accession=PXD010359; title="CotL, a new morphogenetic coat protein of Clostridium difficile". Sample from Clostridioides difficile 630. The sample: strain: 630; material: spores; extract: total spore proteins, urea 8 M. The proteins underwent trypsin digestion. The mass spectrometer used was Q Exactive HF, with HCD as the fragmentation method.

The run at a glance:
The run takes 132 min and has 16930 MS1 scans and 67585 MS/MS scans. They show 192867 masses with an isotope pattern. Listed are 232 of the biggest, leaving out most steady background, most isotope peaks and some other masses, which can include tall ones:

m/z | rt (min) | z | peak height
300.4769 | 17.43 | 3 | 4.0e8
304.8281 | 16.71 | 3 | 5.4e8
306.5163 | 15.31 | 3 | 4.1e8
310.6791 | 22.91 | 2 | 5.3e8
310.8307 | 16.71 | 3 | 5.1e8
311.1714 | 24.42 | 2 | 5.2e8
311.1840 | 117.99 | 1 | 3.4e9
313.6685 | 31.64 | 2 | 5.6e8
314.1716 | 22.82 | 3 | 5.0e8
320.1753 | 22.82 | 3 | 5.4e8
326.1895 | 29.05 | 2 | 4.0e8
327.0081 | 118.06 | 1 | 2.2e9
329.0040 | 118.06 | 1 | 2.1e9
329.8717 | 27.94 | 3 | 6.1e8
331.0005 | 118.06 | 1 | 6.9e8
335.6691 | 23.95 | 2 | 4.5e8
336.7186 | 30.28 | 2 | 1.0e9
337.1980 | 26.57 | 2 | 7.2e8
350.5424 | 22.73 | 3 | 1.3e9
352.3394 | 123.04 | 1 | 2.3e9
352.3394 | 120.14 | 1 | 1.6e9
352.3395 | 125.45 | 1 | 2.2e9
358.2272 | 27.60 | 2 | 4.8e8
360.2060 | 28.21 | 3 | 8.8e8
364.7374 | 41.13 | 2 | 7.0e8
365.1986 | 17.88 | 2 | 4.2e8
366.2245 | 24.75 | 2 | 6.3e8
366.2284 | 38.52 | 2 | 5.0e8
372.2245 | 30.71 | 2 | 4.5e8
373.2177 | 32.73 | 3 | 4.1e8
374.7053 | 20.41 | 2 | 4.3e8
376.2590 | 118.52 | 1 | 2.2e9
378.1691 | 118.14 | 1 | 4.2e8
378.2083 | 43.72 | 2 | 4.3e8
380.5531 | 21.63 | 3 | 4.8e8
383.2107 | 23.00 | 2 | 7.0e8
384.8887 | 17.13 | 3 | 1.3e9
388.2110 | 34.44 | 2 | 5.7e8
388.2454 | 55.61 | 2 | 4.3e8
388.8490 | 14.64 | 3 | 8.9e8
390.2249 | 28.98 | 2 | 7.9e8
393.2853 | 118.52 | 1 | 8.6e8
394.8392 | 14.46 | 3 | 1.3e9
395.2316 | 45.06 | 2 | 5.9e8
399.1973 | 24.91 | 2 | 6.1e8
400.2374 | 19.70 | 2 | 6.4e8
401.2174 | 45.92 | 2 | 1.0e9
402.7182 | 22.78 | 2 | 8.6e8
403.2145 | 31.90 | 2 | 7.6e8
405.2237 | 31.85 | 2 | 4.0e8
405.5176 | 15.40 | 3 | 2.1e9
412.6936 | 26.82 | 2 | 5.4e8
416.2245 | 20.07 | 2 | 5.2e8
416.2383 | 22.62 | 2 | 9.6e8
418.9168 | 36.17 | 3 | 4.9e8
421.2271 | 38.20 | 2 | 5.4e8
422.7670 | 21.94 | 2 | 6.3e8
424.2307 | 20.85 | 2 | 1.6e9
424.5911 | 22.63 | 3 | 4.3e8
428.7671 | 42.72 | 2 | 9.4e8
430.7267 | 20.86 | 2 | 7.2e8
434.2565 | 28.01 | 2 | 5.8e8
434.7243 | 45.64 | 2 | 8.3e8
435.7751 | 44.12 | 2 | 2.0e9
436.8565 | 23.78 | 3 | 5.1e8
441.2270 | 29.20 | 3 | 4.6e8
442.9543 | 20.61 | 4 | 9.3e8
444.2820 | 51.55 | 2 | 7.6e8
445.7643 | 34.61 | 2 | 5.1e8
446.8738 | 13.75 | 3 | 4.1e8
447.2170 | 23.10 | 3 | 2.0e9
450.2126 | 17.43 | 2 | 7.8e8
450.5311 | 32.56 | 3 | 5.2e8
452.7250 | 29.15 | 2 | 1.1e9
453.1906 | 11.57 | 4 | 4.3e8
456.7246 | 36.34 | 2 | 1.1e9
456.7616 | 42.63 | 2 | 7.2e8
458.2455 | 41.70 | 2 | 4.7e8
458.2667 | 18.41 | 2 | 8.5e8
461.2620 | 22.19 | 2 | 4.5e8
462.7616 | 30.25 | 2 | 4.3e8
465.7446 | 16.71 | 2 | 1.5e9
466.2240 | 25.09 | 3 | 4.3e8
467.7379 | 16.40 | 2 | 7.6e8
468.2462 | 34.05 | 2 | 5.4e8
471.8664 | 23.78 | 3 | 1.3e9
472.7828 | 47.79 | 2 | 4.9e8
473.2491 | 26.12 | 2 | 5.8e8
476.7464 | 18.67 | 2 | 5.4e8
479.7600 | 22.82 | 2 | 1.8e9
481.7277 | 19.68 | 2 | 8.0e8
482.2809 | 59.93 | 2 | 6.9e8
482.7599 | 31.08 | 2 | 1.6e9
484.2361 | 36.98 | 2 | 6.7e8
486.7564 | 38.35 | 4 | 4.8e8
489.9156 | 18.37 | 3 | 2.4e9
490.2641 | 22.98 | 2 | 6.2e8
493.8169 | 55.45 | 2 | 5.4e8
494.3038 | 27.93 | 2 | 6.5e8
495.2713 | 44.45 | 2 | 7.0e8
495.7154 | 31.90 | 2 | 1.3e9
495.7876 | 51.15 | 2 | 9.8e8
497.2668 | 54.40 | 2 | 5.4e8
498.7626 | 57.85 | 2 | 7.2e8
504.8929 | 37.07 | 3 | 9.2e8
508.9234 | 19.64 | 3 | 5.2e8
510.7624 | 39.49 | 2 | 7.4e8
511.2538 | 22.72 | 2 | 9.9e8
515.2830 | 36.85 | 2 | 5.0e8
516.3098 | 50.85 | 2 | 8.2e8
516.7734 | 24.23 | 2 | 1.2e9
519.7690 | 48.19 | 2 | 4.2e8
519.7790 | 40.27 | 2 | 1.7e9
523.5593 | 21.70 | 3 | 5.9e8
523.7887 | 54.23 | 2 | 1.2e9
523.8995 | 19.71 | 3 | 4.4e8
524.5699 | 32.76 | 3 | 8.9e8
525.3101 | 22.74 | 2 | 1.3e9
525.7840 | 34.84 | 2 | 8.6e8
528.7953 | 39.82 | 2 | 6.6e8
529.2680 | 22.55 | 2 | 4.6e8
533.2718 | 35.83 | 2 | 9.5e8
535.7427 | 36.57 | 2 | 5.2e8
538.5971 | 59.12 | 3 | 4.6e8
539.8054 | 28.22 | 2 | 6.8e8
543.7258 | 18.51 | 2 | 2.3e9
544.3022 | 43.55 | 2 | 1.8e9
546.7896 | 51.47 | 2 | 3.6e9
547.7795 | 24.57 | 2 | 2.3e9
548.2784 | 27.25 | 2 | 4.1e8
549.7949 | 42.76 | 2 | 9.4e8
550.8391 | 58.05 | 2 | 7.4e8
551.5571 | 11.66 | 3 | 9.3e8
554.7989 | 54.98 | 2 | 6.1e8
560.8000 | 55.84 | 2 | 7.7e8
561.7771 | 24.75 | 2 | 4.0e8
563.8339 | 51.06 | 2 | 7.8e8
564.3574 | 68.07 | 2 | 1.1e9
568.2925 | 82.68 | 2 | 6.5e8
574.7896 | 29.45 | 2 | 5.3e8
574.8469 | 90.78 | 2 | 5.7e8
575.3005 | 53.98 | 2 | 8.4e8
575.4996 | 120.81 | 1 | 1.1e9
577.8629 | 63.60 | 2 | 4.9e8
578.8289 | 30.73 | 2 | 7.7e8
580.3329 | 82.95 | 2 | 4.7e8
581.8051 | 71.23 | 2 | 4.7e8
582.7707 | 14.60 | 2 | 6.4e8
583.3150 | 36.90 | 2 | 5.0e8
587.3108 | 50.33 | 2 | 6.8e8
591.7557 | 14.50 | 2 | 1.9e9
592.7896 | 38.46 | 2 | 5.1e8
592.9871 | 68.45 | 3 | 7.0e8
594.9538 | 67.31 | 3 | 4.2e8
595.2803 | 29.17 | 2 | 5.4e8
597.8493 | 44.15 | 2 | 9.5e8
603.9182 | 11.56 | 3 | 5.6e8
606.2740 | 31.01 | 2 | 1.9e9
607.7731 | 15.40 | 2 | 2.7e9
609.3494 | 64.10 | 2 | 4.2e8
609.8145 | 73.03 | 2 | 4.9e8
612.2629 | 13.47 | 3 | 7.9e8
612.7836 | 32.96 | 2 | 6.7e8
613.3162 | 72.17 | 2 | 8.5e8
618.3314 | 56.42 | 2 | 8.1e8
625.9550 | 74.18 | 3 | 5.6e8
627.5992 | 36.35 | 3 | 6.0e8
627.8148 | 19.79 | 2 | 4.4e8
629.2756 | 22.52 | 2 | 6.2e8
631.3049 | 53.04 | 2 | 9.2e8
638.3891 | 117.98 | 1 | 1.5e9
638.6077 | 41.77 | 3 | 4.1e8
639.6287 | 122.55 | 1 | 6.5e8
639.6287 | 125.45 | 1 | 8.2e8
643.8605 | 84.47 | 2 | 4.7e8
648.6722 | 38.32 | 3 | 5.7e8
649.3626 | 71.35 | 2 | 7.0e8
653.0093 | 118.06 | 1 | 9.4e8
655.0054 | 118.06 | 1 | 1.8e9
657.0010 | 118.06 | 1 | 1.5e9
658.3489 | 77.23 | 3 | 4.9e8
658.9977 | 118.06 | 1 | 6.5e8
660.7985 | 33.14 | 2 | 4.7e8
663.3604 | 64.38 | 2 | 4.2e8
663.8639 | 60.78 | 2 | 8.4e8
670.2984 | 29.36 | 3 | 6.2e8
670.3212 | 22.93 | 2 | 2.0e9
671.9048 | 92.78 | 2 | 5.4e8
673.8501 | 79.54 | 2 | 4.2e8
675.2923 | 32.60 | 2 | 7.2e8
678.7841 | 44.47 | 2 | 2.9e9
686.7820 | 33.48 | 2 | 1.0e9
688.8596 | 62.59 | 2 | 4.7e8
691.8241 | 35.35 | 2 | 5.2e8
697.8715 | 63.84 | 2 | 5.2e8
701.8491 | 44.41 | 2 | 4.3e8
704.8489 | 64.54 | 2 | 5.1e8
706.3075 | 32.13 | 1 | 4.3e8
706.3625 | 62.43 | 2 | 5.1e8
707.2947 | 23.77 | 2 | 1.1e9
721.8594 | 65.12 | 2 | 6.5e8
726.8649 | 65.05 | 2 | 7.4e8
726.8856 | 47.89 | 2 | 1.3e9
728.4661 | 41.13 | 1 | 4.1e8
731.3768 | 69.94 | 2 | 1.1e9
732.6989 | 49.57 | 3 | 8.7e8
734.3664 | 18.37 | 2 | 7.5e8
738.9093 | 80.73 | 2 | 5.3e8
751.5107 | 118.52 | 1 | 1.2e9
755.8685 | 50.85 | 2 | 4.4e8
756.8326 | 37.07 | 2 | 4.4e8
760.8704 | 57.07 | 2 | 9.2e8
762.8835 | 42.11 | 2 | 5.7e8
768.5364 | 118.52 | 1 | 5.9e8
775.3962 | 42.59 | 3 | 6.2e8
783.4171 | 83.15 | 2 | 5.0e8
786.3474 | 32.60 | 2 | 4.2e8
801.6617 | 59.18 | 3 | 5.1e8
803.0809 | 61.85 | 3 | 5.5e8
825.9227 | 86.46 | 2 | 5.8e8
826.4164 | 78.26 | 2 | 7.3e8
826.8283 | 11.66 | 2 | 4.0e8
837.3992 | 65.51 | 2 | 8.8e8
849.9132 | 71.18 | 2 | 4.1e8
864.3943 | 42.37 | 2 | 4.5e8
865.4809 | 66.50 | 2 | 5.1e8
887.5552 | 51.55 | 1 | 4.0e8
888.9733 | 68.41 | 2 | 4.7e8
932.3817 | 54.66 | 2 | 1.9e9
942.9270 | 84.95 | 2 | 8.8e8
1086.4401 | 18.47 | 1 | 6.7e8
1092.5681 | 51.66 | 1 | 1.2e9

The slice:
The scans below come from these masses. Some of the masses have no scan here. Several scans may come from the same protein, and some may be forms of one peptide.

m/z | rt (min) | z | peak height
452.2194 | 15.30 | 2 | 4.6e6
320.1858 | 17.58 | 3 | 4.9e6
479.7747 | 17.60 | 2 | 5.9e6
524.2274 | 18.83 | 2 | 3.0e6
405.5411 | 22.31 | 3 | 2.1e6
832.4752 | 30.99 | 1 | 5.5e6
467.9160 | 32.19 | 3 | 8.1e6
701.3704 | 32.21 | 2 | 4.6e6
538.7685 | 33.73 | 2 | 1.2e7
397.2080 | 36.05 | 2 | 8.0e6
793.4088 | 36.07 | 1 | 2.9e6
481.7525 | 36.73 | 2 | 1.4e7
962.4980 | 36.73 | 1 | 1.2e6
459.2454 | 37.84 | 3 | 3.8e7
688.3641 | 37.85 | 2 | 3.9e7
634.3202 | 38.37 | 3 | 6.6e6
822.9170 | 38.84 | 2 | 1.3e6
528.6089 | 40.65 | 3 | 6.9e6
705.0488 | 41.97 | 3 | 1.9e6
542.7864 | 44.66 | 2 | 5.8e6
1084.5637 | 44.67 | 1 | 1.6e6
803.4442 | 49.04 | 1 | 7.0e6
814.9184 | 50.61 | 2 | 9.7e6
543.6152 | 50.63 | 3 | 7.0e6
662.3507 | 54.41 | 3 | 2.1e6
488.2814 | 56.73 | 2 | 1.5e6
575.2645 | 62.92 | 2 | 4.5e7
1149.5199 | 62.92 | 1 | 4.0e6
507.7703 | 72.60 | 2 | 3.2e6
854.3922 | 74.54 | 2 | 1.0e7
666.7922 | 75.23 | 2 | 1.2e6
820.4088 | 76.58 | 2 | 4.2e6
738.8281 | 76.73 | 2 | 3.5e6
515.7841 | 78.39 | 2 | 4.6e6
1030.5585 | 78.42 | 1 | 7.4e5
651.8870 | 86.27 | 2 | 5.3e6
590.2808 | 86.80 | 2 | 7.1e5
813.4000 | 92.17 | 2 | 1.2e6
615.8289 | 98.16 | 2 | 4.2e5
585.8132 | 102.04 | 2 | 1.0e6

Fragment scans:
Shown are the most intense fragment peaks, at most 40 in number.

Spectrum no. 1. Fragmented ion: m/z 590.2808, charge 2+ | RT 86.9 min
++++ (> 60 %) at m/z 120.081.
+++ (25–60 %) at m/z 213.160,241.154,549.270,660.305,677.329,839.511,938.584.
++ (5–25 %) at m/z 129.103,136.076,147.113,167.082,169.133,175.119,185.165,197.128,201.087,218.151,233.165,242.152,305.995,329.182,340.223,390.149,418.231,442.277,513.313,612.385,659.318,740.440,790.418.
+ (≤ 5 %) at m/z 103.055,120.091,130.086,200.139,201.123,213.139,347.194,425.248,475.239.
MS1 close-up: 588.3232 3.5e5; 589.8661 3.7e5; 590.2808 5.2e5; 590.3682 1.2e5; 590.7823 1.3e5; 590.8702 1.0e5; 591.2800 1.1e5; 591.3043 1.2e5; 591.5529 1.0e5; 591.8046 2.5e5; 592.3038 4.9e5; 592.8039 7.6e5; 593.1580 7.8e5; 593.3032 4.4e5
Ranking:
  [-17.0265]-QMFIQMAEAK: 99%
Source protein: V-type ATP synthase subunit C (atpC, Q184E5)
Peak identities:
F immonium: 120.08
y1-18: 129.10
y1-17: 130.09
y1: 147.11
y2-18: 200.14
internal AE: 201.09
y2-17: 201.12
y2: 218.15
internal IQ: 242.15
y3-18: 329.18
y3: 347.19
b3: 390.15
y4: 418.23
y5: 549.27
y6-18: 659.32
y6-17: 660.31
y6: 677.33
y7: 790.42

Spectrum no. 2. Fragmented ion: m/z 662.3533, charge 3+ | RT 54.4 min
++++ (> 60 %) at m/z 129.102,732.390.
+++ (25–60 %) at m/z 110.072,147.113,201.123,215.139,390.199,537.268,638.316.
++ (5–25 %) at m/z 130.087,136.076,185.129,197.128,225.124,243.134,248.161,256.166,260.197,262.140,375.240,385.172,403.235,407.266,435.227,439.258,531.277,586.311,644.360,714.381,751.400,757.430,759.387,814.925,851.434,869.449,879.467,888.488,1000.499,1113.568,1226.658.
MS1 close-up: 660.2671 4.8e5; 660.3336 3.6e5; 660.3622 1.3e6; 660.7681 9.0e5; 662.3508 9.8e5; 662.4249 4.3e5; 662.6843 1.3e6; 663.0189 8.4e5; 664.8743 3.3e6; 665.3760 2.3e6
Ranking:
  DIKDSSIILMHPTNATTK: 90%
Source protein: Polysaccharide deacetylase (CD630_13190, Q18BI3)
Peak identities:
H immonium: 110.07
y1-18: 129.10
y1-17: 130.09
y1: 147.11
a2: 201.12
y2: 248.16
y8^2: 435.23
y16^3: 586.31
y7-18: 714.38
y7: 732.39
b7: 759.39
y15^2: 814.93
y8-18: 851.43
y8: 869.45
y9: 1000.50
y10: 1113.57
y11: 1226.66

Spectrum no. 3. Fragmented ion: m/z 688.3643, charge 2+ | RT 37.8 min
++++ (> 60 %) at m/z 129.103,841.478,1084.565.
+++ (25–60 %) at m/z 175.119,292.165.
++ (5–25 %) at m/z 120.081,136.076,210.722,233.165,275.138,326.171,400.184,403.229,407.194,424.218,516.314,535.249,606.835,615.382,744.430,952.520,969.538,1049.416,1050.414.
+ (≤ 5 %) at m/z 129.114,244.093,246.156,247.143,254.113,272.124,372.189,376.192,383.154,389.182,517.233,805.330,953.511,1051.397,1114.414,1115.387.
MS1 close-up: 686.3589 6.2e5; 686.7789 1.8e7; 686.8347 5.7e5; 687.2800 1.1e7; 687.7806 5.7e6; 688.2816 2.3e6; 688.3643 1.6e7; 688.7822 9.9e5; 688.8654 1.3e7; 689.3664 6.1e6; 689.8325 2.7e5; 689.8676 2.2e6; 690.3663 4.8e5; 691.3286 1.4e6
Ranking:
  YKDQPEVIIDR: 99%
Source protein: Polysaccharide deacetylase (CD630_13190, Q18BI3)
Peak identities:
R immonium: 129.11
Y immonium: 136.08
y1: 175.12
internal DQ: 244.09
b2-17: 275.14
b2: 292.17
internal PEV: 326.17
internal KDQ: 372.19
b3-18: 389.18
y3: 403.23
b3: 407.19
y4: 516.31
b4: 535.25
y10^2: 606.84
y5: 615.38
y6: 744.43
y7: 841.48
y8-17: 952.52
y8: 969.54
y9: 1084.57

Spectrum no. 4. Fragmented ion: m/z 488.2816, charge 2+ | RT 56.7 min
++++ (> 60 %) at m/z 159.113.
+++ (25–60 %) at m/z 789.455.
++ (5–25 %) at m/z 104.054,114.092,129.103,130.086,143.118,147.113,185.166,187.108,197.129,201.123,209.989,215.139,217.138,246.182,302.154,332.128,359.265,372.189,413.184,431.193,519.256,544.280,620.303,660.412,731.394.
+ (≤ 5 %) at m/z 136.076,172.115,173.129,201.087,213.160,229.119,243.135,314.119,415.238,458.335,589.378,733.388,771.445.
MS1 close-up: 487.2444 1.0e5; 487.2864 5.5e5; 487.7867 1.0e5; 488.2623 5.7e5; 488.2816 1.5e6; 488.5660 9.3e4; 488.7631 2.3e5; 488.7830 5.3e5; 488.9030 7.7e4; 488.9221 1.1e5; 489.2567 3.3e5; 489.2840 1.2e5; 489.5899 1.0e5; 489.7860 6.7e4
Ranking:
  SVEAMVLVK: 99%
Source protein: Uncharacterized protein (CD630_32880, Q180D3)
Peak identities:
M immonium: 104.05
y1-18: 129.10
y1-17: 130.09
y1: 147.11
a2: 159.11
internal VL-28: 185.17
b2: 187.11
internal EA: 201.09
internal VE-28: 201.12
internal VL: 213.16
internal VE: 229.12
y2: 246.18
internal AMV: 302.15
internal EAM-18: 314.12
internal EAM: 332.13
y3: 359.27
internal AMVL: 415.24
internal VEAM: 431.19
y4: 458.34
y5: 589.38
y6: 660.41
y7-18: 771.45
y7: 789.46

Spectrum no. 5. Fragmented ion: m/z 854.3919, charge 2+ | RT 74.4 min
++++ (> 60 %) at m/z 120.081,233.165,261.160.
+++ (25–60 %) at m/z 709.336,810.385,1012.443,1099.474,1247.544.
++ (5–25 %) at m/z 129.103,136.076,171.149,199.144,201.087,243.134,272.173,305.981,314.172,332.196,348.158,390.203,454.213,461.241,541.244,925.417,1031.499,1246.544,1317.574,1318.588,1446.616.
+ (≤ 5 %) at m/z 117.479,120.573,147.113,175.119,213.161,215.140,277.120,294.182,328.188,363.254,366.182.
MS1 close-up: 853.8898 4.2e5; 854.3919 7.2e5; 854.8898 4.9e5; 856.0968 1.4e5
Ranking:
  FLEAFSSDTPASC[+57.0215]FK selected as M+1: 99%
Source protein: V-type ATP synthase subunit C (atpC, Q184E5)
Peak identities:
F immonium: 120.08
y1-18: 129.10
y1: 147.11
internal EA: 201.09
internal LE-28: 215.14
a2: 233.17
internal LE: 243.13
b2: 261.16
y2: 294.18
internal LEA: 314.17
internal EAF: 348.16
b3: 390.20
y3: 454.21
b4: 461.24
y4: 541.24
y6: 709.34
y7: 810.39
y8: 925.42
y9: 1012.44
y10: 1099.47
y11: 1246.54
y11 13C: 1247.54
y12: 1317.57
y12 13C: 1318.59
y13: 1446.62

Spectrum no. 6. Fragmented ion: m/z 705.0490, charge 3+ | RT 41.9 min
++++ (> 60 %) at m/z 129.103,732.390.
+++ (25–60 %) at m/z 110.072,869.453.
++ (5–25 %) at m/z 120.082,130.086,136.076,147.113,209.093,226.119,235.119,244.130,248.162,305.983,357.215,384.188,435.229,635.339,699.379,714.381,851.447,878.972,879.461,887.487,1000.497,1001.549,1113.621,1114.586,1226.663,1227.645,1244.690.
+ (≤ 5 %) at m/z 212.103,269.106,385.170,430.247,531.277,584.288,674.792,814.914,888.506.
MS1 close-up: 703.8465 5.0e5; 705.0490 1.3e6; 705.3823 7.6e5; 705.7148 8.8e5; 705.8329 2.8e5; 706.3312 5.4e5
Against scan 2, the neutral mass is about 128.09 Da heavier. The peaks in common include scan 2's y1, y2, y7, y8, y8^2, y9, y11 and y15^2. Shifted by that mass: that scan's b7 to 887.49 (b8 here).
Ranking:
  KDIKDSSIILMHPTNATTK: 99%
Source protein: Polysaccharide deacetylase (CD630_13190, Q18BI3)
Peak identities:
H immonium: 110.07
y1-18: 129.10
y1-17: 130.09
y1: 147.11
b2-18: 226.12
internal HP: 235.12
b2: 244.13
y2: 248.16
internal MH: 269.11
b3: 357.22
internal PTNA: 384.19
y8^2: 435.23
y6: 635.34
p-17^3: 699.38
y7-18: 714.38
y7: 732.39
y15^2: 814.91
y8-18: 851.45
y8: 869.45
y16^2: 878.97
b8: 887.49
y9: 1000.50
y11: 1226.66
b11: 1244.69

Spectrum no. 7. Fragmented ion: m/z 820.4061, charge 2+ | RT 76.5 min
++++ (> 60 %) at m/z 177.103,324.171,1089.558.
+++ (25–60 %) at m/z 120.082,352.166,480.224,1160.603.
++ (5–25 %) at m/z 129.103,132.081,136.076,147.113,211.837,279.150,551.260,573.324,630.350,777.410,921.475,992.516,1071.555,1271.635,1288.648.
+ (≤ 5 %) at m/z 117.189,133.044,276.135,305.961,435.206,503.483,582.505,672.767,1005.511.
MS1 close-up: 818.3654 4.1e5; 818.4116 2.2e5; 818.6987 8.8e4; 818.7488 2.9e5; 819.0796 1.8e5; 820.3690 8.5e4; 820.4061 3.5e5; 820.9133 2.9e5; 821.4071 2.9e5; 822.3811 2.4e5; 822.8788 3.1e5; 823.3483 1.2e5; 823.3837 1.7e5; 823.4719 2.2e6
Ranking:
  [+57.0215]-FFQAPAGSFGPETVK: 65%
  other: 35%
Source protein: Polysaccharide deacetylase (CD630_13190, Q18BI3), if the peptide is right
Peak identities:
F immonium: 120.08
y1-18: 129.10
y1: 147.11
a1: 177.10
internal FQ: 276.14
a2: 324.17
b2: 352.17
b3: 480.22
b4: 551.26
y5: 573.32
y6: 630.35
y7: 777.41
y9: 921.48
y10: 992.52
y11-18: 1071.56
y11: 1089.56
y12: 1160.60
y13-17: 1271.64
y13: 1288.65

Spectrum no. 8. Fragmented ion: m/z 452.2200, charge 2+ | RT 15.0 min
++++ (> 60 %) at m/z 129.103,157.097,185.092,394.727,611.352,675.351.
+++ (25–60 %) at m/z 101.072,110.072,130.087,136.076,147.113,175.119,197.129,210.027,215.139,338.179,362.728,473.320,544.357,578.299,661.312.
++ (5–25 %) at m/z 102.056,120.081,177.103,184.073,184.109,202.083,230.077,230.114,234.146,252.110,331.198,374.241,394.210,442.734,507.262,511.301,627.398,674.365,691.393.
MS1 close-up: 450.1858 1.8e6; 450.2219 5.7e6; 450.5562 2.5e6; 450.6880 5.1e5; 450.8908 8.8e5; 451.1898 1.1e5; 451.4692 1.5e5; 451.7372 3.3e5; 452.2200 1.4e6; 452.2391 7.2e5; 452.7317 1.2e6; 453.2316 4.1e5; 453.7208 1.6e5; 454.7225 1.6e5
Ranking:
  NDYHNLK: 95%
Source protein: V-type ATP synthase subunit C (atpC, Q184E5)
Peak identities:
H immonium: 110.07
y1-18: 129.10
y1-17: 130.09
Y immonium: 136.08
y1: 147.11
a2: 202.08
b2: 230.08
y3: 374.24
y4: 511.30
y5: 674.37

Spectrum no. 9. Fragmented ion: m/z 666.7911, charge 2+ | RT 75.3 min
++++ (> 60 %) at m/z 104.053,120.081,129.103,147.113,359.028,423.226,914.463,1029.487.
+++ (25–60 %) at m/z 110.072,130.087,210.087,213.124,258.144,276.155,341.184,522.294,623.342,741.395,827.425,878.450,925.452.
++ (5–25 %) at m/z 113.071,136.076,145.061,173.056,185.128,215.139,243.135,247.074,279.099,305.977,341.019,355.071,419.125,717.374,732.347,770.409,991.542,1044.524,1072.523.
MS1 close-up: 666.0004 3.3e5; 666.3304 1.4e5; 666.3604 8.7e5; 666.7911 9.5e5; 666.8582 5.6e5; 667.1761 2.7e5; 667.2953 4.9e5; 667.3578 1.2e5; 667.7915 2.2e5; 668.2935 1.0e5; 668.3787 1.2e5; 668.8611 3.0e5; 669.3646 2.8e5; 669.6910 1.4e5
Ranking:
  N[+0.9840]GMDSGFTVFEK: 98%
Source protein: V-type ATP synthase subunit C (atpC, Q184E5)
Peak identities:
M immonium: 104.05
F immonium: 120.08
y1-18: 129.10
y1-17: 130.09
a2: 145.06
y1: 147.11
b2: 173.06
internal MD: 247.07
y2-18: 258.14
y2: 276.16
b4: 419.13
y3: 423.23
y4: 522.29
y5: 623.34
y6: 770.41
y7: 827.43
y8: 914.46
y9: 1029.49

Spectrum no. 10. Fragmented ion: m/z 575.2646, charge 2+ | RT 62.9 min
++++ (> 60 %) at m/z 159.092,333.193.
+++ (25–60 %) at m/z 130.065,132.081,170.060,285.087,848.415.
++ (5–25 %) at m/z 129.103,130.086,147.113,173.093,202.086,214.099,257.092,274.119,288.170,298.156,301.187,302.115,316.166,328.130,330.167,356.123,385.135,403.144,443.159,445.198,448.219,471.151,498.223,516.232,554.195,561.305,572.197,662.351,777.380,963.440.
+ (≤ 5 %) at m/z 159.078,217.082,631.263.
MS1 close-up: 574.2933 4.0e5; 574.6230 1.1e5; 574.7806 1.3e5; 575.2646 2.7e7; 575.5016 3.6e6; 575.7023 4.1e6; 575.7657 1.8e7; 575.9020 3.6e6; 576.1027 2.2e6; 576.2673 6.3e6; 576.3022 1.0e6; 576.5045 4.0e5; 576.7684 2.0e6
Ranking:
  WDADTIDWK: 99%
Source protein: Polysaccharide deacetylase (CD630_13190, Q18BI3)
Peak identities:
y1-18: 129.10
y1-17: 130.09
y1: 147.11
W immonium: 159.09
internal DT: 217.08
a2: 274.12
b2: 302.12
y2-17: 316.17
internal DTI: 330.17
y2: 333.19
internal DADT: 403.14
y3: 448.22
y4: 561.31
y5: 662.35
y6: 777.38
y7: 848.42
y8: 963.44

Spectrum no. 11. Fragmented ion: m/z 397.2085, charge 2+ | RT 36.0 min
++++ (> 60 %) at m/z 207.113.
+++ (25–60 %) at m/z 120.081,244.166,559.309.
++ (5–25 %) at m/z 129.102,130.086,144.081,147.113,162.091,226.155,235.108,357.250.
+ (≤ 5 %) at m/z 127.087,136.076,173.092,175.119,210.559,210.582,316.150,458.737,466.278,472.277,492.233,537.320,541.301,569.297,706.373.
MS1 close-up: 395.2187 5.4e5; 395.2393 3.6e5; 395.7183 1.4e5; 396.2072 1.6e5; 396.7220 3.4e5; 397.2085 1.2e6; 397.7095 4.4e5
Ranking:
  SFSDLPK: 99%
Source protein: V-type ATP synthase subunit C (atpC, Q184E5)
Peak identities:
F immonium: 120.08
y1-18: 129.10
y1-17: 130.09
y1: 147.11
a2: 207.11
y2-18: 226.16
b2: 235.11
y2: 244.17
internal SDL: 316.15
y3: 357.25
y4: 472.28
y5-18: 541.30
y5: 559.31
y6: 706.37

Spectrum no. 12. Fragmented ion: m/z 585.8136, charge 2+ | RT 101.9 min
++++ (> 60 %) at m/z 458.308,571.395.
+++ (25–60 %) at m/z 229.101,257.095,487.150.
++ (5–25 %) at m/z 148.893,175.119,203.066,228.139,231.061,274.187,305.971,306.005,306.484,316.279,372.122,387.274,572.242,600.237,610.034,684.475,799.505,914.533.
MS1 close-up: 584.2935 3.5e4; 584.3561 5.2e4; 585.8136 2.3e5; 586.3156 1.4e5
Ranking:
  C[+39.9949]IDDIIAIVR: 75%
  other: 25%
Source protein: Polysaccharide deacetylase (CD630_13190, Q18BI3), if the peptide is right
Peak identities:
y1: 175.12
internal DD-28: 203.07
a2: 229.10
internal DD: 231.06
b2: 257.10
y2: 274.19
b3: 372.12
y3: 387.27
y4: 458.31
b4: 487.15
y5: 571.40
a5: 572.24
b5: 600.24
y6: 684.48
y7: 799.51
y8: 914.53

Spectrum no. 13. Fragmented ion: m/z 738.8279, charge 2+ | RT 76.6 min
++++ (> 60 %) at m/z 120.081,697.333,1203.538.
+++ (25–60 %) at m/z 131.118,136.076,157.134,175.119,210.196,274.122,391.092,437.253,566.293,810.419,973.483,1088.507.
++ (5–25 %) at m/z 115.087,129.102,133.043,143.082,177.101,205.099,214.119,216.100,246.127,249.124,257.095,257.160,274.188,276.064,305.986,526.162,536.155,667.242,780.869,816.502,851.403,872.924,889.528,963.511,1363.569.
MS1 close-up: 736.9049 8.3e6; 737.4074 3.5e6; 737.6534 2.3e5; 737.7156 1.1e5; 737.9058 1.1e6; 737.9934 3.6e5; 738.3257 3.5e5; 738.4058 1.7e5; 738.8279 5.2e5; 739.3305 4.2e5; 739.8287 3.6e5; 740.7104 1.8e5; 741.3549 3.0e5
Ranking:
  LC[+57.0215]DDYLMEYVR: 99%
Source protein: V-type ATP synthase subunit C (atpC, Q184E5)
Peak identities:
C(cam) immonium: 133.04
Y immonium: 136.08
y1: 175.12
a2: 246.13
y2-17: 257.16
b2: 274.12
y2: 274.19
internal C[+57.0215]D: 276.06
internal C[+57.0215]DD: 391.09
y3: 437.25
y4: 566.29
b5: 667.24
y5: 697.33
y6: 810.42
y7: 973.48
y8: 1088.51
y9: 1203.54
y10: 1363.57

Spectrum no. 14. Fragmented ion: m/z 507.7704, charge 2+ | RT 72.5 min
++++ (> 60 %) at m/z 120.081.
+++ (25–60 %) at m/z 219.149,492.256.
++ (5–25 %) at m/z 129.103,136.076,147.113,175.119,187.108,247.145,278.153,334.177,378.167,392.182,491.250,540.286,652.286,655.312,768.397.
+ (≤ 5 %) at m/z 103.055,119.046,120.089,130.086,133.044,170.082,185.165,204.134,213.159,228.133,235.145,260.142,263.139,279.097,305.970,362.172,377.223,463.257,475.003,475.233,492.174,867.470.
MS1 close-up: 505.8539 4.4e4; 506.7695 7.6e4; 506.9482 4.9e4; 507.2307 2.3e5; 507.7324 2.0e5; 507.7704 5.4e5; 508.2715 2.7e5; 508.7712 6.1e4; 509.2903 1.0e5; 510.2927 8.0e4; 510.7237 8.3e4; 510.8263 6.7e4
Ranking:
  FVIDYVMK: 99%
Source protein: V-type ATP synthase subunit C (atpC, Q184E5)
Peak identities:
F immonium: 120.08
y1-18: 129.10
y1-17: 130.09
Y immonium: 136.08
y1: 147.11
internal VI-28: 185.17
internal VI: 213.16
a2: 219.15
internal YV-28: 235.15
b2: 247.15
y2-18: 260.14
internal YV: 263.14
y2: 278.15
internal DY: 279.10
y3: 377.22
internal DYV: 378.17
internal IDY: 392.18
internal VIDY: 491.25
y4: 540.29
y5: 655.31
y6: 768.40
y7: 867.47

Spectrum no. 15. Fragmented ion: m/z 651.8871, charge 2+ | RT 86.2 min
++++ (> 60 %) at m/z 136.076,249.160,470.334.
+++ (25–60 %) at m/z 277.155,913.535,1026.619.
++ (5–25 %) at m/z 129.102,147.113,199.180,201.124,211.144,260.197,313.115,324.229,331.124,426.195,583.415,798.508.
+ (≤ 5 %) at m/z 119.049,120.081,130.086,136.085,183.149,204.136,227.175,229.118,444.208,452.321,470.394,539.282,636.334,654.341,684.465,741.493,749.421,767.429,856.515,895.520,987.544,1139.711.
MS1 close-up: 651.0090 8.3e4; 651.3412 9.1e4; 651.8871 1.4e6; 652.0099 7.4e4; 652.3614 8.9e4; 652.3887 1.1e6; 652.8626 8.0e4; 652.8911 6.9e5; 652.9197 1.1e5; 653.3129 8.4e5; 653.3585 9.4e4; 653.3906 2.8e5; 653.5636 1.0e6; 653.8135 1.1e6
Ranking:
  YLIDGGTIPLIK: 99%
Source protein: V-type ATP synthase subunit C (atpC, Q184E5)
Peak identities:
y1-18: 129.10
y1-17: 130.09
Y immonium: 136.08
y1: 147.11
internal IP-28: 183.15
internal LI-28: 199.18
internal ID-28: 201.12
internal IP: 211.14
internal LI: 227.18
internal ID: 229.12
a2: 249.16
y2: 260.20
b2: 277.16
internal IPL: 324.23
internal DGGT: 331.12
y4-18: 452.32
y4: 470.33
y5: 583.42
y6: 684.47
y7: 741.49
y8: 798.51
y9-18: 895.52
y9: 913.54
y10: 1026.62
y11: 1139.71

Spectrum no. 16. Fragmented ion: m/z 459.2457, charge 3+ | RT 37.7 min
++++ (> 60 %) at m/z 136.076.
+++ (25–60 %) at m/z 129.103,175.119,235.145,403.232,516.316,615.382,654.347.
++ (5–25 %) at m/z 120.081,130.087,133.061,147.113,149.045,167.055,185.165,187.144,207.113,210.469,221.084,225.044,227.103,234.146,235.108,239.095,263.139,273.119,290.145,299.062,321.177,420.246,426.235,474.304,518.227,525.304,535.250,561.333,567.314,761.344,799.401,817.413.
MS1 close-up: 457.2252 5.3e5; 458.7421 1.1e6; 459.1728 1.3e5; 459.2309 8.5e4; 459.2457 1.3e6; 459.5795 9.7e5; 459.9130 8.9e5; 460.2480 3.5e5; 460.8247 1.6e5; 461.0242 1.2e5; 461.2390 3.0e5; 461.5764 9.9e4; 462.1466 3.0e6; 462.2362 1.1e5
The same neutral mass as scan 3, in a different charge state and at about the same time. Shared peaks include that scan's b4, y1, y3, y4 and y5.
Ranking:
  YKDQPEVIIDR: 99%
Source protein: Polysaccharide deacetylase (CD630_13190, Q18BI3)
Peak identities:
Y immonium: 136.08
y1: 175.12
internal PE: 227.10
y2-17: 273.12
y2: 290.15
y3: 403.23
y4: 516.32
b4-17: 518.23
b4: 535.25
y5: 615.38
b6: 761.34

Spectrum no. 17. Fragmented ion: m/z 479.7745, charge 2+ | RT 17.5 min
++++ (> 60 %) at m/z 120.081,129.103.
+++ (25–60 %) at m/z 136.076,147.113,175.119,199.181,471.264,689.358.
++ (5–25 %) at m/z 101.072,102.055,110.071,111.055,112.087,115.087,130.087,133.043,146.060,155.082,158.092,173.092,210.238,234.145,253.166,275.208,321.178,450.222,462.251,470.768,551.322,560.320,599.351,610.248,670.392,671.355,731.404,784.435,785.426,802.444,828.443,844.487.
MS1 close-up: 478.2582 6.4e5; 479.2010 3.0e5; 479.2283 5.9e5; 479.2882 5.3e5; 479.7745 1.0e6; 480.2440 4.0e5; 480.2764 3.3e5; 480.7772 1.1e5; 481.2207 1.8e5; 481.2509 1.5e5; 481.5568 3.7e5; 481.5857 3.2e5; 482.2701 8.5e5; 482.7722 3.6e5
Ranking:
  LRESLANR: 99%
Source protein: V-type ATP synthase subunit C (atpC, Q184E5)
Peak identities:
E immonium: 102.06
R-17 immonium: 112.09
y1-17: 158.09
y1: 175.12
b2-17: 253.17
p-18^2: 470.77
p-17^2: 471.26
y5: 560.32
b5: 599.35
b6: 670.39
y6-18: 671.36
y6: 689.36
b7: 784.44
y7-17: 828.44

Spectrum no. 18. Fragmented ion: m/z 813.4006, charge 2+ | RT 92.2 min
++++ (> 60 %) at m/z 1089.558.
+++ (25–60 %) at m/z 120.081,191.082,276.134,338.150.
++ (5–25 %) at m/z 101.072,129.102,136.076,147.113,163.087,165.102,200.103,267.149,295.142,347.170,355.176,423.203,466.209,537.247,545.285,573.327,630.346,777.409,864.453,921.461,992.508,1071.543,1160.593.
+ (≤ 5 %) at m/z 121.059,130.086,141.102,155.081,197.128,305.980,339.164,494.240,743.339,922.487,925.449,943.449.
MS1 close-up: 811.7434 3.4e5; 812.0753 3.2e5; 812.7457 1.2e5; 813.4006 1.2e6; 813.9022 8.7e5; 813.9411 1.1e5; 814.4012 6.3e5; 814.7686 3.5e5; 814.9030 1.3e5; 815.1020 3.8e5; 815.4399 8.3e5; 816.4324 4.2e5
Ranking:
  [+43.0058]-FFQAPAGSFGPETVK: 85%
  other: 15%
Source protein: Polysaccharide deacetylase (CD630_13190, Q18BI3)
Peak identities:
Q immonium: 101.07
F immonium: 120.08
y1-18: 129.10
y1-17: 130.09
y1: 147.11
internal GP: 155.08
a1: 163.09
b1: 191.08
internal QA: 200.10
internal FQ: 276.13
b2: 338.15
internal FQA: 347.17
b3: 466.21
b4: 537.25
y11^2: 545.29
y5: 573.33
y6: 630.35
y7: 777.41
y8: 864.45
y9: 921.46
y10: 992.51
y11-18: 1071.54
y11: 1089.56
y12: 1160.59

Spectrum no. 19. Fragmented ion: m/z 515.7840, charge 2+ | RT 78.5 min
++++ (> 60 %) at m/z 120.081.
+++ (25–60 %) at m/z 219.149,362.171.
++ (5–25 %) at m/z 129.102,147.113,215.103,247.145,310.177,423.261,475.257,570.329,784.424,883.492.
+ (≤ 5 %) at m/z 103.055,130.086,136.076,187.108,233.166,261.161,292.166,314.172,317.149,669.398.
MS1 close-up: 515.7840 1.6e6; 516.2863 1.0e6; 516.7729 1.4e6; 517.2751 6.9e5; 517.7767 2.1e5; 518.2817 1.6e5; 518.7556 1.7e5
Ranking:
  FVDVFLYK: 99%
Source protein: V-type ATP synthase subunit C (atpC, Q184E5)
Peak identities:
F immonium: 120.08
y1-18: 129.10
y1-17: 130.09
Y immonium: 136.08
y1: 147.11
internal VD-28: 187.11
internal VD: 215.10
a2: 219.15
internal FL-28: 233.17
b2: 247.15
internal FL: 261.16
y2-18: 292.17
y2: 310.18
internal VDV: 314.17
b3: 362.17
y3: 423.26
internal DVFL: 475.26
y4: 570.33
y5: 669.40
y6: 784.42
y7: 883.49

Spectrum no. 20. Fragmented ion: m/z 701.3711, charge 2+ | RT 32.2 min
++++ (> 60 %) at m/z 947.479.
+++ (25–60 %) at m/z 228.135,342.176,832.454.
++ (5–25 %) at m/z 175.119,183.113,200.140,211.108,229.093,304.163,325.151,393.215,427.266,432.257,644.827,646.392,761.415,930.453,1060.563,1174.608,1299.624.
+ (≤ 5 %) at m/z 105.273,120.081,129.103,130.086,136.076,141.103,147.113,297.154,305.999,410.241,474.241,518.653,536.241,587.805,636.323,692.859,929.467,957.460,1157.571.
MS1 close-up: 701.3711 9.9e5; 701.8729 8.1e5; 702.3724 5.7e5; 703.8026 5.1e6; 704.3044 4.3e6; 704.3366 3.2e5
Ranking:
  LNNIDADTIKER: 99%
Source protein: V-type ATP synthase subunit C (atpC, Q184E5)
Peak identities:
y1: 175.12
a2: 200.14
b2-17: 211.11
b2: 228.14
internal NN: 229.09
y2: 304.16
b3-17: 325.15
b3: 342.18
y3: 432.26
y8^2: 474.24
y10^2: 587.81
y11^2: 644.83
y5: 646.39
p-17^2: 692.86
y6: 761.42
y7: 832.45
y8-18: 929.47
y8-17: 930.45
y8: 947.48
y9: 1060.56
y10-17: 1157.57
y10: 1174.61

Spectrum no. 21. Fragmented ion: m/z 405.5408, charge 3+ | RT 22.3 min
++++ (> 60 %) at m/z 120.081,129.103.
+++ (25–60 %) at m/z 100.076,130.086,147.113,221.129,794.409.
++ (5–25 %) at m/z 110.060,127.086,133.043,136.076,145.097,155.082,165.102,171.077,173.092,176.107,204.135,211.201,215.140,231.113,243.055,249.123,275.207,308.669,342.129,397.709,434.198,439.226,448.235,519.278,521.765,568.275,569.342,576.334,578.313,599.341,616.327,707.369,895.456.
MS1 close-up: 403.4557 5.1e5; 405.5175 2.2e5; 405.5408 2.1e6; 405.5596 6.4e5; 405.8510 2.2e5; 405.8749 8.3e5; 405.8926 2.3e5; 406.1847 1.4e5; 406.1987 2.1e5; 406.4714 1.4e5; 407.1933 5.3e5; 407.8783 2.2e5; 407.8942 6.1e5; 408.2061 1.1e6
Ranking:
  ATFTSMKETAK: 99%
Source protein: V-type ATP synthase subunit C (atpC, Q184E5)
Peak identities:
F immonium: 120.08
y1-18: 129.10
y1-17: 130.09
a2: 145.10
y1: 147.11
b2-18: 155.08
b2: 173.09
internal TF-28: 221.13
internal TF-18: 231.11
internal TF: 249.12
y7^2: 397.71
y8-18^2: 439.23
y9^2: 521.77
y5: 576.33
y6: 707.37
y7: 794.41
y8: 895.46

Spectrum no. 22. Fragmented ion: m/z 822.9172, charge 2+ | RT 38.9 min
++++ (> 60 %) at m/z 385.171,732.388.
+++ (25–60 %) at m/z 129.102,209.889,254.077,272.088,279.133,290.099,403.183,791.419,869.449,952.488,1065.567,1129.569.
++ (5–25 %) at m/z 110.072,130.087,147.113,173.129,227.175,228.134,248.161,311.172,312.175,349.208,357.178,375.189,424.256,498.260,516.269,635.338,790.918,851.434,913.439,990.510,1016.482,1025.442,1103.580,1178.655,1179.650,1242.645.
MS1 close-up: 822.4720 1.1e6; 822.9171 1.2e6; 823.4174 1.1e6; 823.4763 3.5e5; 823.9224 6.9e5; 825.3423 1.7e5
Compared with scan 2, this peptide measures about 340.22 Da lighter. Recurring here: scan 2's y1, y2, y7 and y8.
Ranking:
  DSSIILM[+15.9949]HPTNATTK: 99%
Source protein: Polysaccharide deacetylase (CD630_13190, Q18BI3)
Peak identities:
H immonium: 110.07
y1-18: 129.10
y1-17: 130.09
y1: 147.11
internal II: 227.18
y2: 248.16
b3-18: 272.09
b3: 290.10
y3: 349.21
a4: 375.19
b4-18: 385.17
b4: 403.18
b5-18: 498.26
b5: 516.27
y6: 635.34
y7: 732.39
p-64^2: 790.92
y8-18: 851.43
y8: 869.45
b8: 913.44
y9-64: 952.49
y9: 1016.48
y10-64: 1065.57
y10: 1129.57
y11-64: 1178.66
y11: 1242.65

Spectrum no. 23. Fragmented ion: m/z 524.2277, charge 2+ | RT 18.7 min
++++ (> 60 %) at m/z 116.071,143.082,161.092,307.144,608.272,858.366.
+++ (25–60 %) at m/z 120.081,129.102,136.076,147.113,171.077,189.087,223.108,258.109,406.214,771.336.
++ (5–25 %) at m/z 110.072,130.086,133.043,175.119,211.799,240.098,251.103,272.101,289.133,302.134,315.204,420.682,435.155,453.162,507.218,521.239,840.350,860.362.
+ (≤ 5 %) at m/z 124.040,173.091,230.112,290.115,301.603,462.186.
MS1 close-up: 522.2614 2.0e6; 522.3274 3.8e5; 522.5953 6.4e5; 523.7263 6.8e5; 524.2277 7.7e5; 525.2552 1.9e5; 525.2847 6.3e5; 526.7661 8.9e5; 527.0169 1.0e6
Ranking:
  STSYSDVC[+57.0215]K selected as M+1: 99%
Source protein: V-type ATP synthase subunit C (atpC, Q184E5)
Peak identities:
y1-18: 129.10
y1-17: 130.09
C(cam) immonium: 133.04
Y immonium: 136.08
y1: 147.11
a2: 161.09
b2-18: 171.08
b2: 189.09
internal SY-28: 223.11
internal SY: 251.10
b3-18: 258.11
y2-18: 289.13
y2-17: 290.12
internal SDV: 302.13
y2: 307.14
y3: 406.21
y7-18^2: 420.68
internal SYSD: 453.16
y4: 521.24
y5: 608.27
y6: 771.34
y7-18: 840.35
y7: 858.37

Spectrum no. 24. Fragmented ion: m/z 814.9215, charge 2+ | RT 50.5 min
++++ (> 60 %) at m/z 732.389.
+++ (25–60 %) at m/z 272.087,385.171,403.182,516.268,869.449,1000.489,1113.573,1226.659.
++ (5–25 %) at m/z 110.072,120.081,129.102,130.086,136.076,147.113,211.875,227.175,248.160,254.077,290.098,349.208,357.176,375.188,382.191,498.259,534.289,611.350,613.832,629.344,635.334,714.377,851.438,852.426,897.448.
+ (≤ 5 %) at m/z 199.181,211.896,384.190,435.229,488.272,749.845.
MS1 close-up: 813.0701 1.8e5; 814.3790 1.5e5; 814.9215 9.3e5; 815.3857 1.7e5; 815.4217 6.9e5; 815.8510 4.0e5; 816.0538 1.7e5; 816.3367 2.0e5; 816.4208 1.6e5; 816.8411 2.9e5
Relative to scan 22, the neutral mass is about 15.99 Da lighter. Recurring here: scan 22's b4, b5, y1, y2, y3, y6, y7 and y8. Shifted by that mass: scan 22's b8 to 897.45, y9 to 1000.49, y10 to 1113.57, y11 to 1226.66.
Ranking:
  DSSIILMHPTNATTK: 99%
Source protein: Polysaccharide deacetylase (CD630_13190, Q18BI3)
Peak identities:
H immonium: 110.07
y1-18: 129.10
y1-17: 130.09
y1: 147.11
internal II-28: 199.18
internal II: 227.18
y2: 248.16
b3-18: 272.09
b3: 290.10
y3: 349.21
a4: 375.19
internal LMH: 382.19
internal PTNA: 384.19
b4-18: 385.17
b4: 403.18
y8^2: 435.23
a5: 488.27
b5-18: 498.26
b5: 516.27
y5: 534.29
y11^2: 613.83
b6: 629.34
y6: 635.33
y7-18: 714.38
y7: 732.39
y8-18: 851.44
y8-17: 852.43
y8: 869.45
b8: 897.45
y9: 1000.49
y10: 1113.57
y11: 1226.66

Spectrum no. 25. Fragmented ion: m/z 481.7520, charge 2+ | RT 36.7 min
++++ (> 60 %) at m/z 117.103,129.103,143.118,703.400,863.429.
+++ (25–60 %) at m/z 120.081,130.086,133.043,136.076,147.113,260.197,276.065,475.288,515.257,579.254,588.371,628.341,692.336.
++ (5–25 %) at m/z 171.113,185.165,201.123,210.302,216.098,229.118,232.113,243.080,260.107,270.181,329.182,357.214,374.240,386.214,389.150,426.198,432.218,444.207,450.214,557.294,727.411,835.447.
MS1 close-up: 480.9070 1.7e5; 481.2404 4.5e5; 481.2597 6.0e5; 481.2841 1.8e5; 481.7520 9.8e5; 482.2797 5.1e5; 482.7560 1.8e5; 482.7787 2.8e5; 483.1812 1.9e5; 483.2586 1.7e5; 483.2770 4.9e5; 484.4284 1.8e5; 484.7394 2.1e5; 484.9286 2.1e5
Ranking:
  VC[+57.0215]DLTNLK: 99%
Source protein: V-type ATP synthase subunit C (atpC, Q184E5)
Peak identities:
y1-18: 129.10
y1-17: 130.09
C(cam) immonium: 133.04
y1: 147.11
a2: 232.11
b2: 260.11
y2: 260.20
internal LTN: 329.18
y3-17: 357.21
y3: 374.24
internal C[+57.0215]DL: 389.15
y7^2: 432.22
internal DLTN: 444.21
y4: 475.29
y5: 588.37
y6: 703.40
y7: 863.43

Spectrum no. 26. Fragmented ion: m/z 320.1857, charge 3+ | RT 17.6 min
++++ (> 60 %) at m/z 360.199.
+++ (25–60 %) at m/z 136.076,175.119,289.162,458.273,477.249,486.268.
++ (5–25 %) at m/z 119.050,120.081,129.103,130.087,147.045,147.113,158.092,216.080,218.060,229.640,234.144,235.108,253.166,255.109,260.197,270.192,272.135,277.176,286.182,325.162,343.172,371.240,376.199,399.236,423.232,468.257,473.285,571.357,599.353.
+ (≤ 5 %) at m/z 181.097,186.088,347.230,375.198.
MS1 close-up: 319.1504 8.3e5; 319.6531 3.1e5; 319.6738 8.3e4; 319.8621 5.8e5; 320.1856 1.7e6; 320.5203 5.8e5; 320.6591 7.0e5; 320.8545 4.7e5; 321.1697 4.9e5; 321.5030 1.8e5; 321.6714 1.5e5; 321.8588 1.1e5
Ranking:
  LRESLANR: 99%
Source protein: V-type ATP synthase subunit C (atpC, Q184E5)
Peak identities:
y1-17: 158.09
y1: 175.12
internal AN: 186.09
b2-17: 253.17
b2: 270.19
y2-17: 272.14
y2: 289.16
y3-17: 343.17
y3: 360.20
a3: 371.24
b3: 399.24
y7^2: 423.23
a4: 458.27
b4-18: 468.26
y4: 473.29
b4: 486.27
a5: 571.36
b5: 599.35

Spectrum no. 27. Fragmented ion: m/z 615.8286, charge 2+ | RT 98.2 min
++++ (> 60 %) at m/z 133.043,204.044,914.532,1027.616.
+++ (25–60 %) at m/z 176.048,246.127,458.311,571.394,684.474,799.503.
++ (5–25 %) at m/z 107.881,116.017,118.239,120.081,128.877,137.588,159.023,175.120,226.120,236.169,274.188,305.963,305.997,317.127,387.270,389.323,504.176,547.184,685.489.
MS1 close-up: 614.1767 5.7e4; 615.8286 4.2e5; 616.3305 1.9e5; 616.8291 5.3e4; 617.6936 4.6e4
Ranking:
  [+43.0058]-C[+57.0215]IDDIIAIVR: 90%
Source protein: Polysaccharide deacetylase (CD630_13190, Q18BI3)
Peak identities:
C(cam) immonium: 133.04
y1: 175.12
a1: 176.05
b1: 204.04
y2: 274.19
b2: 317.13
y3: 387.27
y4: 458.31
b4: 547.18
y5: 571.39
y6: 684.47
y7: 799.50
y8: 914.53
y9: 1027.62

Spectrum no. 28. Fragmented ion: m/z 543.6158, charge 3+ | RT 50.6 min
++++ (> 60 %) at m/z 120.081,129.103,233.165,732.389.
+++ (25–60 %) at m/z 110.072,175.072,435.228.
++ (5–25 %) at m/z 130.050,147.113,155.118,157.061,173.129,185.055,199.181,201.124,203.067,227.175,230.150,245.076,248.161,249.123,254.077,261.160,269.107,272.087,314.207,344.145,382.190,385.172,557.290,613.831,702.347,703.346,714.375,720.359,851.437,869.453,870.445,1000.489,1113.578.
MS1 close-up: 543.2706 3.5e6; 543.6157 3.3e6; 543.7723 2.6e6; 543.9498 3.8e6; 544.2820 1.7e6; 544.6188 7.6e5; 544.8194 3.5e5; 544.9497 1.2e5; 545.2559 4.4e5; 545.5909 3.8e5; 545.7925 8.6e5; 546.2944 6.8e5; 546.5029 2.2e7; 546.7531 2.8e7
Same neutral mass as scan 24, at another charge and at about the same time. Shared peaks include scan 24's y1, y2, y7, y8, y8^2, y9, y10 and y11^2.
Ranking:
  DSSIILMHPTNATTK: 99%
Source protein: Polysaccharide deacetylase (CD630_13190, Q18BI3)
Peak identities:
H immonium: 110.07
y1-18: 129.10
y1: 147.11
internal SI-28: 173.13
a2: 175.07
b2-18: 185.06
internal II-28: 199.18
internal SI: 201.12
b2: 203.07
internal II: 227.18
y2-18: 230.15
y2: 248.16
internal MH: 269.11
b3-18: 272.09
internal SII: 314.21
internal LMH: 382.19
b4-18: 385.17
y8^2: 435.23
y10^2: 557.29
y11^2: 613.83
y7-18: 714.38
y7: 732.39
y8-18: 851.44
y8: 869.45
y9: 1000.49
y10: 1113.58

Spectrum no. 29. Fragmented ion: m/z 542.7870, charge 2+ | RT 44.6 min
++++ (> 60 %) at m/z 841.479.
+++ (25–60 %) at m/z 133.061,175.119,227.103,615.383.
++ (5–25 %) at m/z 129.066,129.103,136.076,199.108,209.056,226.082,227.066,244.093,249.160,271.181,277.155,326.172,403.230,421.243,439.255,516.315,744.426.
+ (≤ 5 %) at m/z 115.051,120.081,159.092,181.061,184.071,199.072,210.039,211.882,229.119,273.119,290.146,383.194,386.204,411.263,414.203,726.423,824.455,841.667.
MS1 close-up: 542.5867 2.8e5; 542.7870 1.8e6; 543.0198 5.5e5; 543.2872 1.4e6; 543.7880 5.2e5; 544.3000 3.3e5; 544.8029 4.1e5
Relative to scan 3, this peptide measures about 291.15 Da lighter. Recurring here: scan 3's y1, y3, y4, y5, y6 and y7. Moved by the same mass: scan 3's b4 to 244.09 (b2 here).
Ranking:
  DQPEVIIDR: 99%
Source protein: Polysaccharide deacetylase (CD630_13190, Q18BI3)
Peak identities:
y1: 175.12
internal PE-28: 199.11
b2-18: 226.08
b2-17: 227.07
internal PE: 227.10
internal EV: 229.12
b2: 244.09
y2-17: 273.12
y2: 290.15
internal PEV: 326.17
y3-17: 386.20
y3: 403.23
y7^2: 421.24
internal PEVI: 439.26
y4: 516.32
y5: 615.38
y6-18: 726.42
y6: 744.43
y7-17: 824.46
y7: 841.48

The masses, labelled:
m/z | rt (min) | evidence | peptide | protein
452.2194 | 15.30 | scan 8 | NDYHNLK | atpC
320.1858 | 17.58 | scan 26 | LRESLANR | atpC
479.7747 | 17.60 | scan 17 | LRESLANR | atpC
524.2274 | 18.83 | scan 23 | STSYSDVC[+57.0215]K selected as M+1 | atpC
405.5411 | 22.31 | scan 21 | ATFTSMKETAK | atpC
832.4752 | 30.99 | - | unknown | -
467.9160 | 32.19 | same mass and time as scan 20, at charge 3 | LNNIDADTIKER | atpC
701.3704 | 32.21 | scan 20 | LNNIDADTIKER | atpC
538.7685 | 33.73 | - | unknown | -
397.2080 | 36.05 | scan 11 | SFSDLPK | atpC
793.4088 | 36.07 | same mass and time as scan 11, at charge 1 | SFSDLPK | atpC
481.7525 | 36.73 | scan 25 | VC[+57.0215]DLTNLK | atpC
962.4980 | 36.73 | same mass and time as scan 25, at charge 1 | VC[+57.0215]DLTNLK | atpC
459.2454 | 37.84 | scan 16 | YKDQPEVIIDR | Polysaccharide deacetylase (Q18BI3)
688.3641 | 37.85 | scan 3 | YKDQPEVIIDR | Polysaccharide deacetylase (Q18BI3)
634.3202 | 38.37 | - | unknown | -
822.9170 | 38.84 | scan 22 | DSSIILM[+15.9949]HPTNATTK | Polysaccharide deacetylase (Q18BI3)
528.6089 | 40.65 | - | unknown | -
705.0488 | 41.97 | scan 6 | KDIKDSSIILMHPTNATTK | Polysaccharide deacetylase (Q18BI3)
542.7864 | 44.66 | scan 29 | DQPEVIIDR | Polysaccharide deacetylase (Q18BI3)
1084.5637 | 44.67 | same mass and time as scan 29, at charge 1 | DQPEVIIDR | Polysaccharide deacetylase (Q18BI3)
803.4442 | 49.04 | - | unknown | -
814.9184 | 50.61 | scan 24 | DSSIILMHPTNATTK | Polysaccharide deacetylase (Q18BI3)
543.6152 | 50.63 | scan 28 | DSSIILMHPTNATTK | Polysaccharide deacetylase (Q18BI3)
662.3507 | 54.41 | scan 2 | DIKDSSIILMHPTNATTK | Polysaccharide deacetylase (Q18BI3)
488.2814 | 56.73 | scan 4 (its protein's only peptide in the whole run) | SVEAMVLVK | Uncharacterized protein (Q180D3) (rests on one peptide)
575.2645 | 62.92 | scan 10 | WDADTIDWK | Polysaccharide deacetylase (Q18BI3)
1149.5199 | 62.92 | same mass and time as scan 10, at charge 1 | WDADTIDWK | Polysaccharide deacetylase (Q18BI3)
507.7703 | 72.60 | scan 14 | FVIDYVMK | atpC
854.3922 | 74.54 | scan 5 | FLEAFSSDTPASC[+57.0215]FK selected as M+1 | atpC
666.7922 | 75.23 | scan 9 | N[+0.9840]GMDSGFTVFEK | atpC
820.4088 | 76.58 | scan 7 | [+57.0215]-FFQAPAGSFGPETVK (uncertain) | Polysaccharide deacetylase (Q18BI3), if the peptide is right
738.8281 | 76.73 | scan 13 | LC[+57.0215]DDYLMEYVR | atpC
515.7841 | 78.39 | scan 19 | FVDVFLYK | atpC
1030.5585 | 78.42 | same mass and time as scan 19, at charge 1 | FVDVFLYK | atpC
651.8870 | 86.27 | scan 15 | YLIDGGTIPLIK | atpC
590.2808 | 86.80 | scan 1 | [-17.0265]-QMFIQMAEAK | atpC
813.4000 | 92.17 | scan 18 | [+43.0058]-FFQAPAGSFGPETVK | Polysaccharide deacetylase (Q18BI3)
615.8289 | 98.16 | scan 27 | [+43.0058]-C[+57.0215]IDDIIAIVR | Polysaccharide deacetylase (Q18BI3)
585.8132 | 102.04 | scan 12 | C[+39.9949]IDDIIAIVR (uncertain) | Polysaccharide deacetylase (Q18BI3), if the peptide is right

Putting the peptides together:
- Scans 1, 5, 8, 9, 11, 13, 14, 15, 17, 19, 20, 21, 23, 25 and 26: 14 peptides of V-type ATP synthase subunit C (atpC, Q184E5). These scans cover residues 25-34, 83-97, 112-138, 167-177, 183-198, 228-274 and 308-319 of its 325 residues.
- Scans 2, 3, 6, 10, 16, 18, 22, 24, 27, 28 and 29: 8 peptides of Polysaccharide deacetylase (CD630_13190, Q18BI3). These scans cover residues 156-170, 182-201 and 205-233 of its 247 residues. Scans 7 and 12 may belong here too.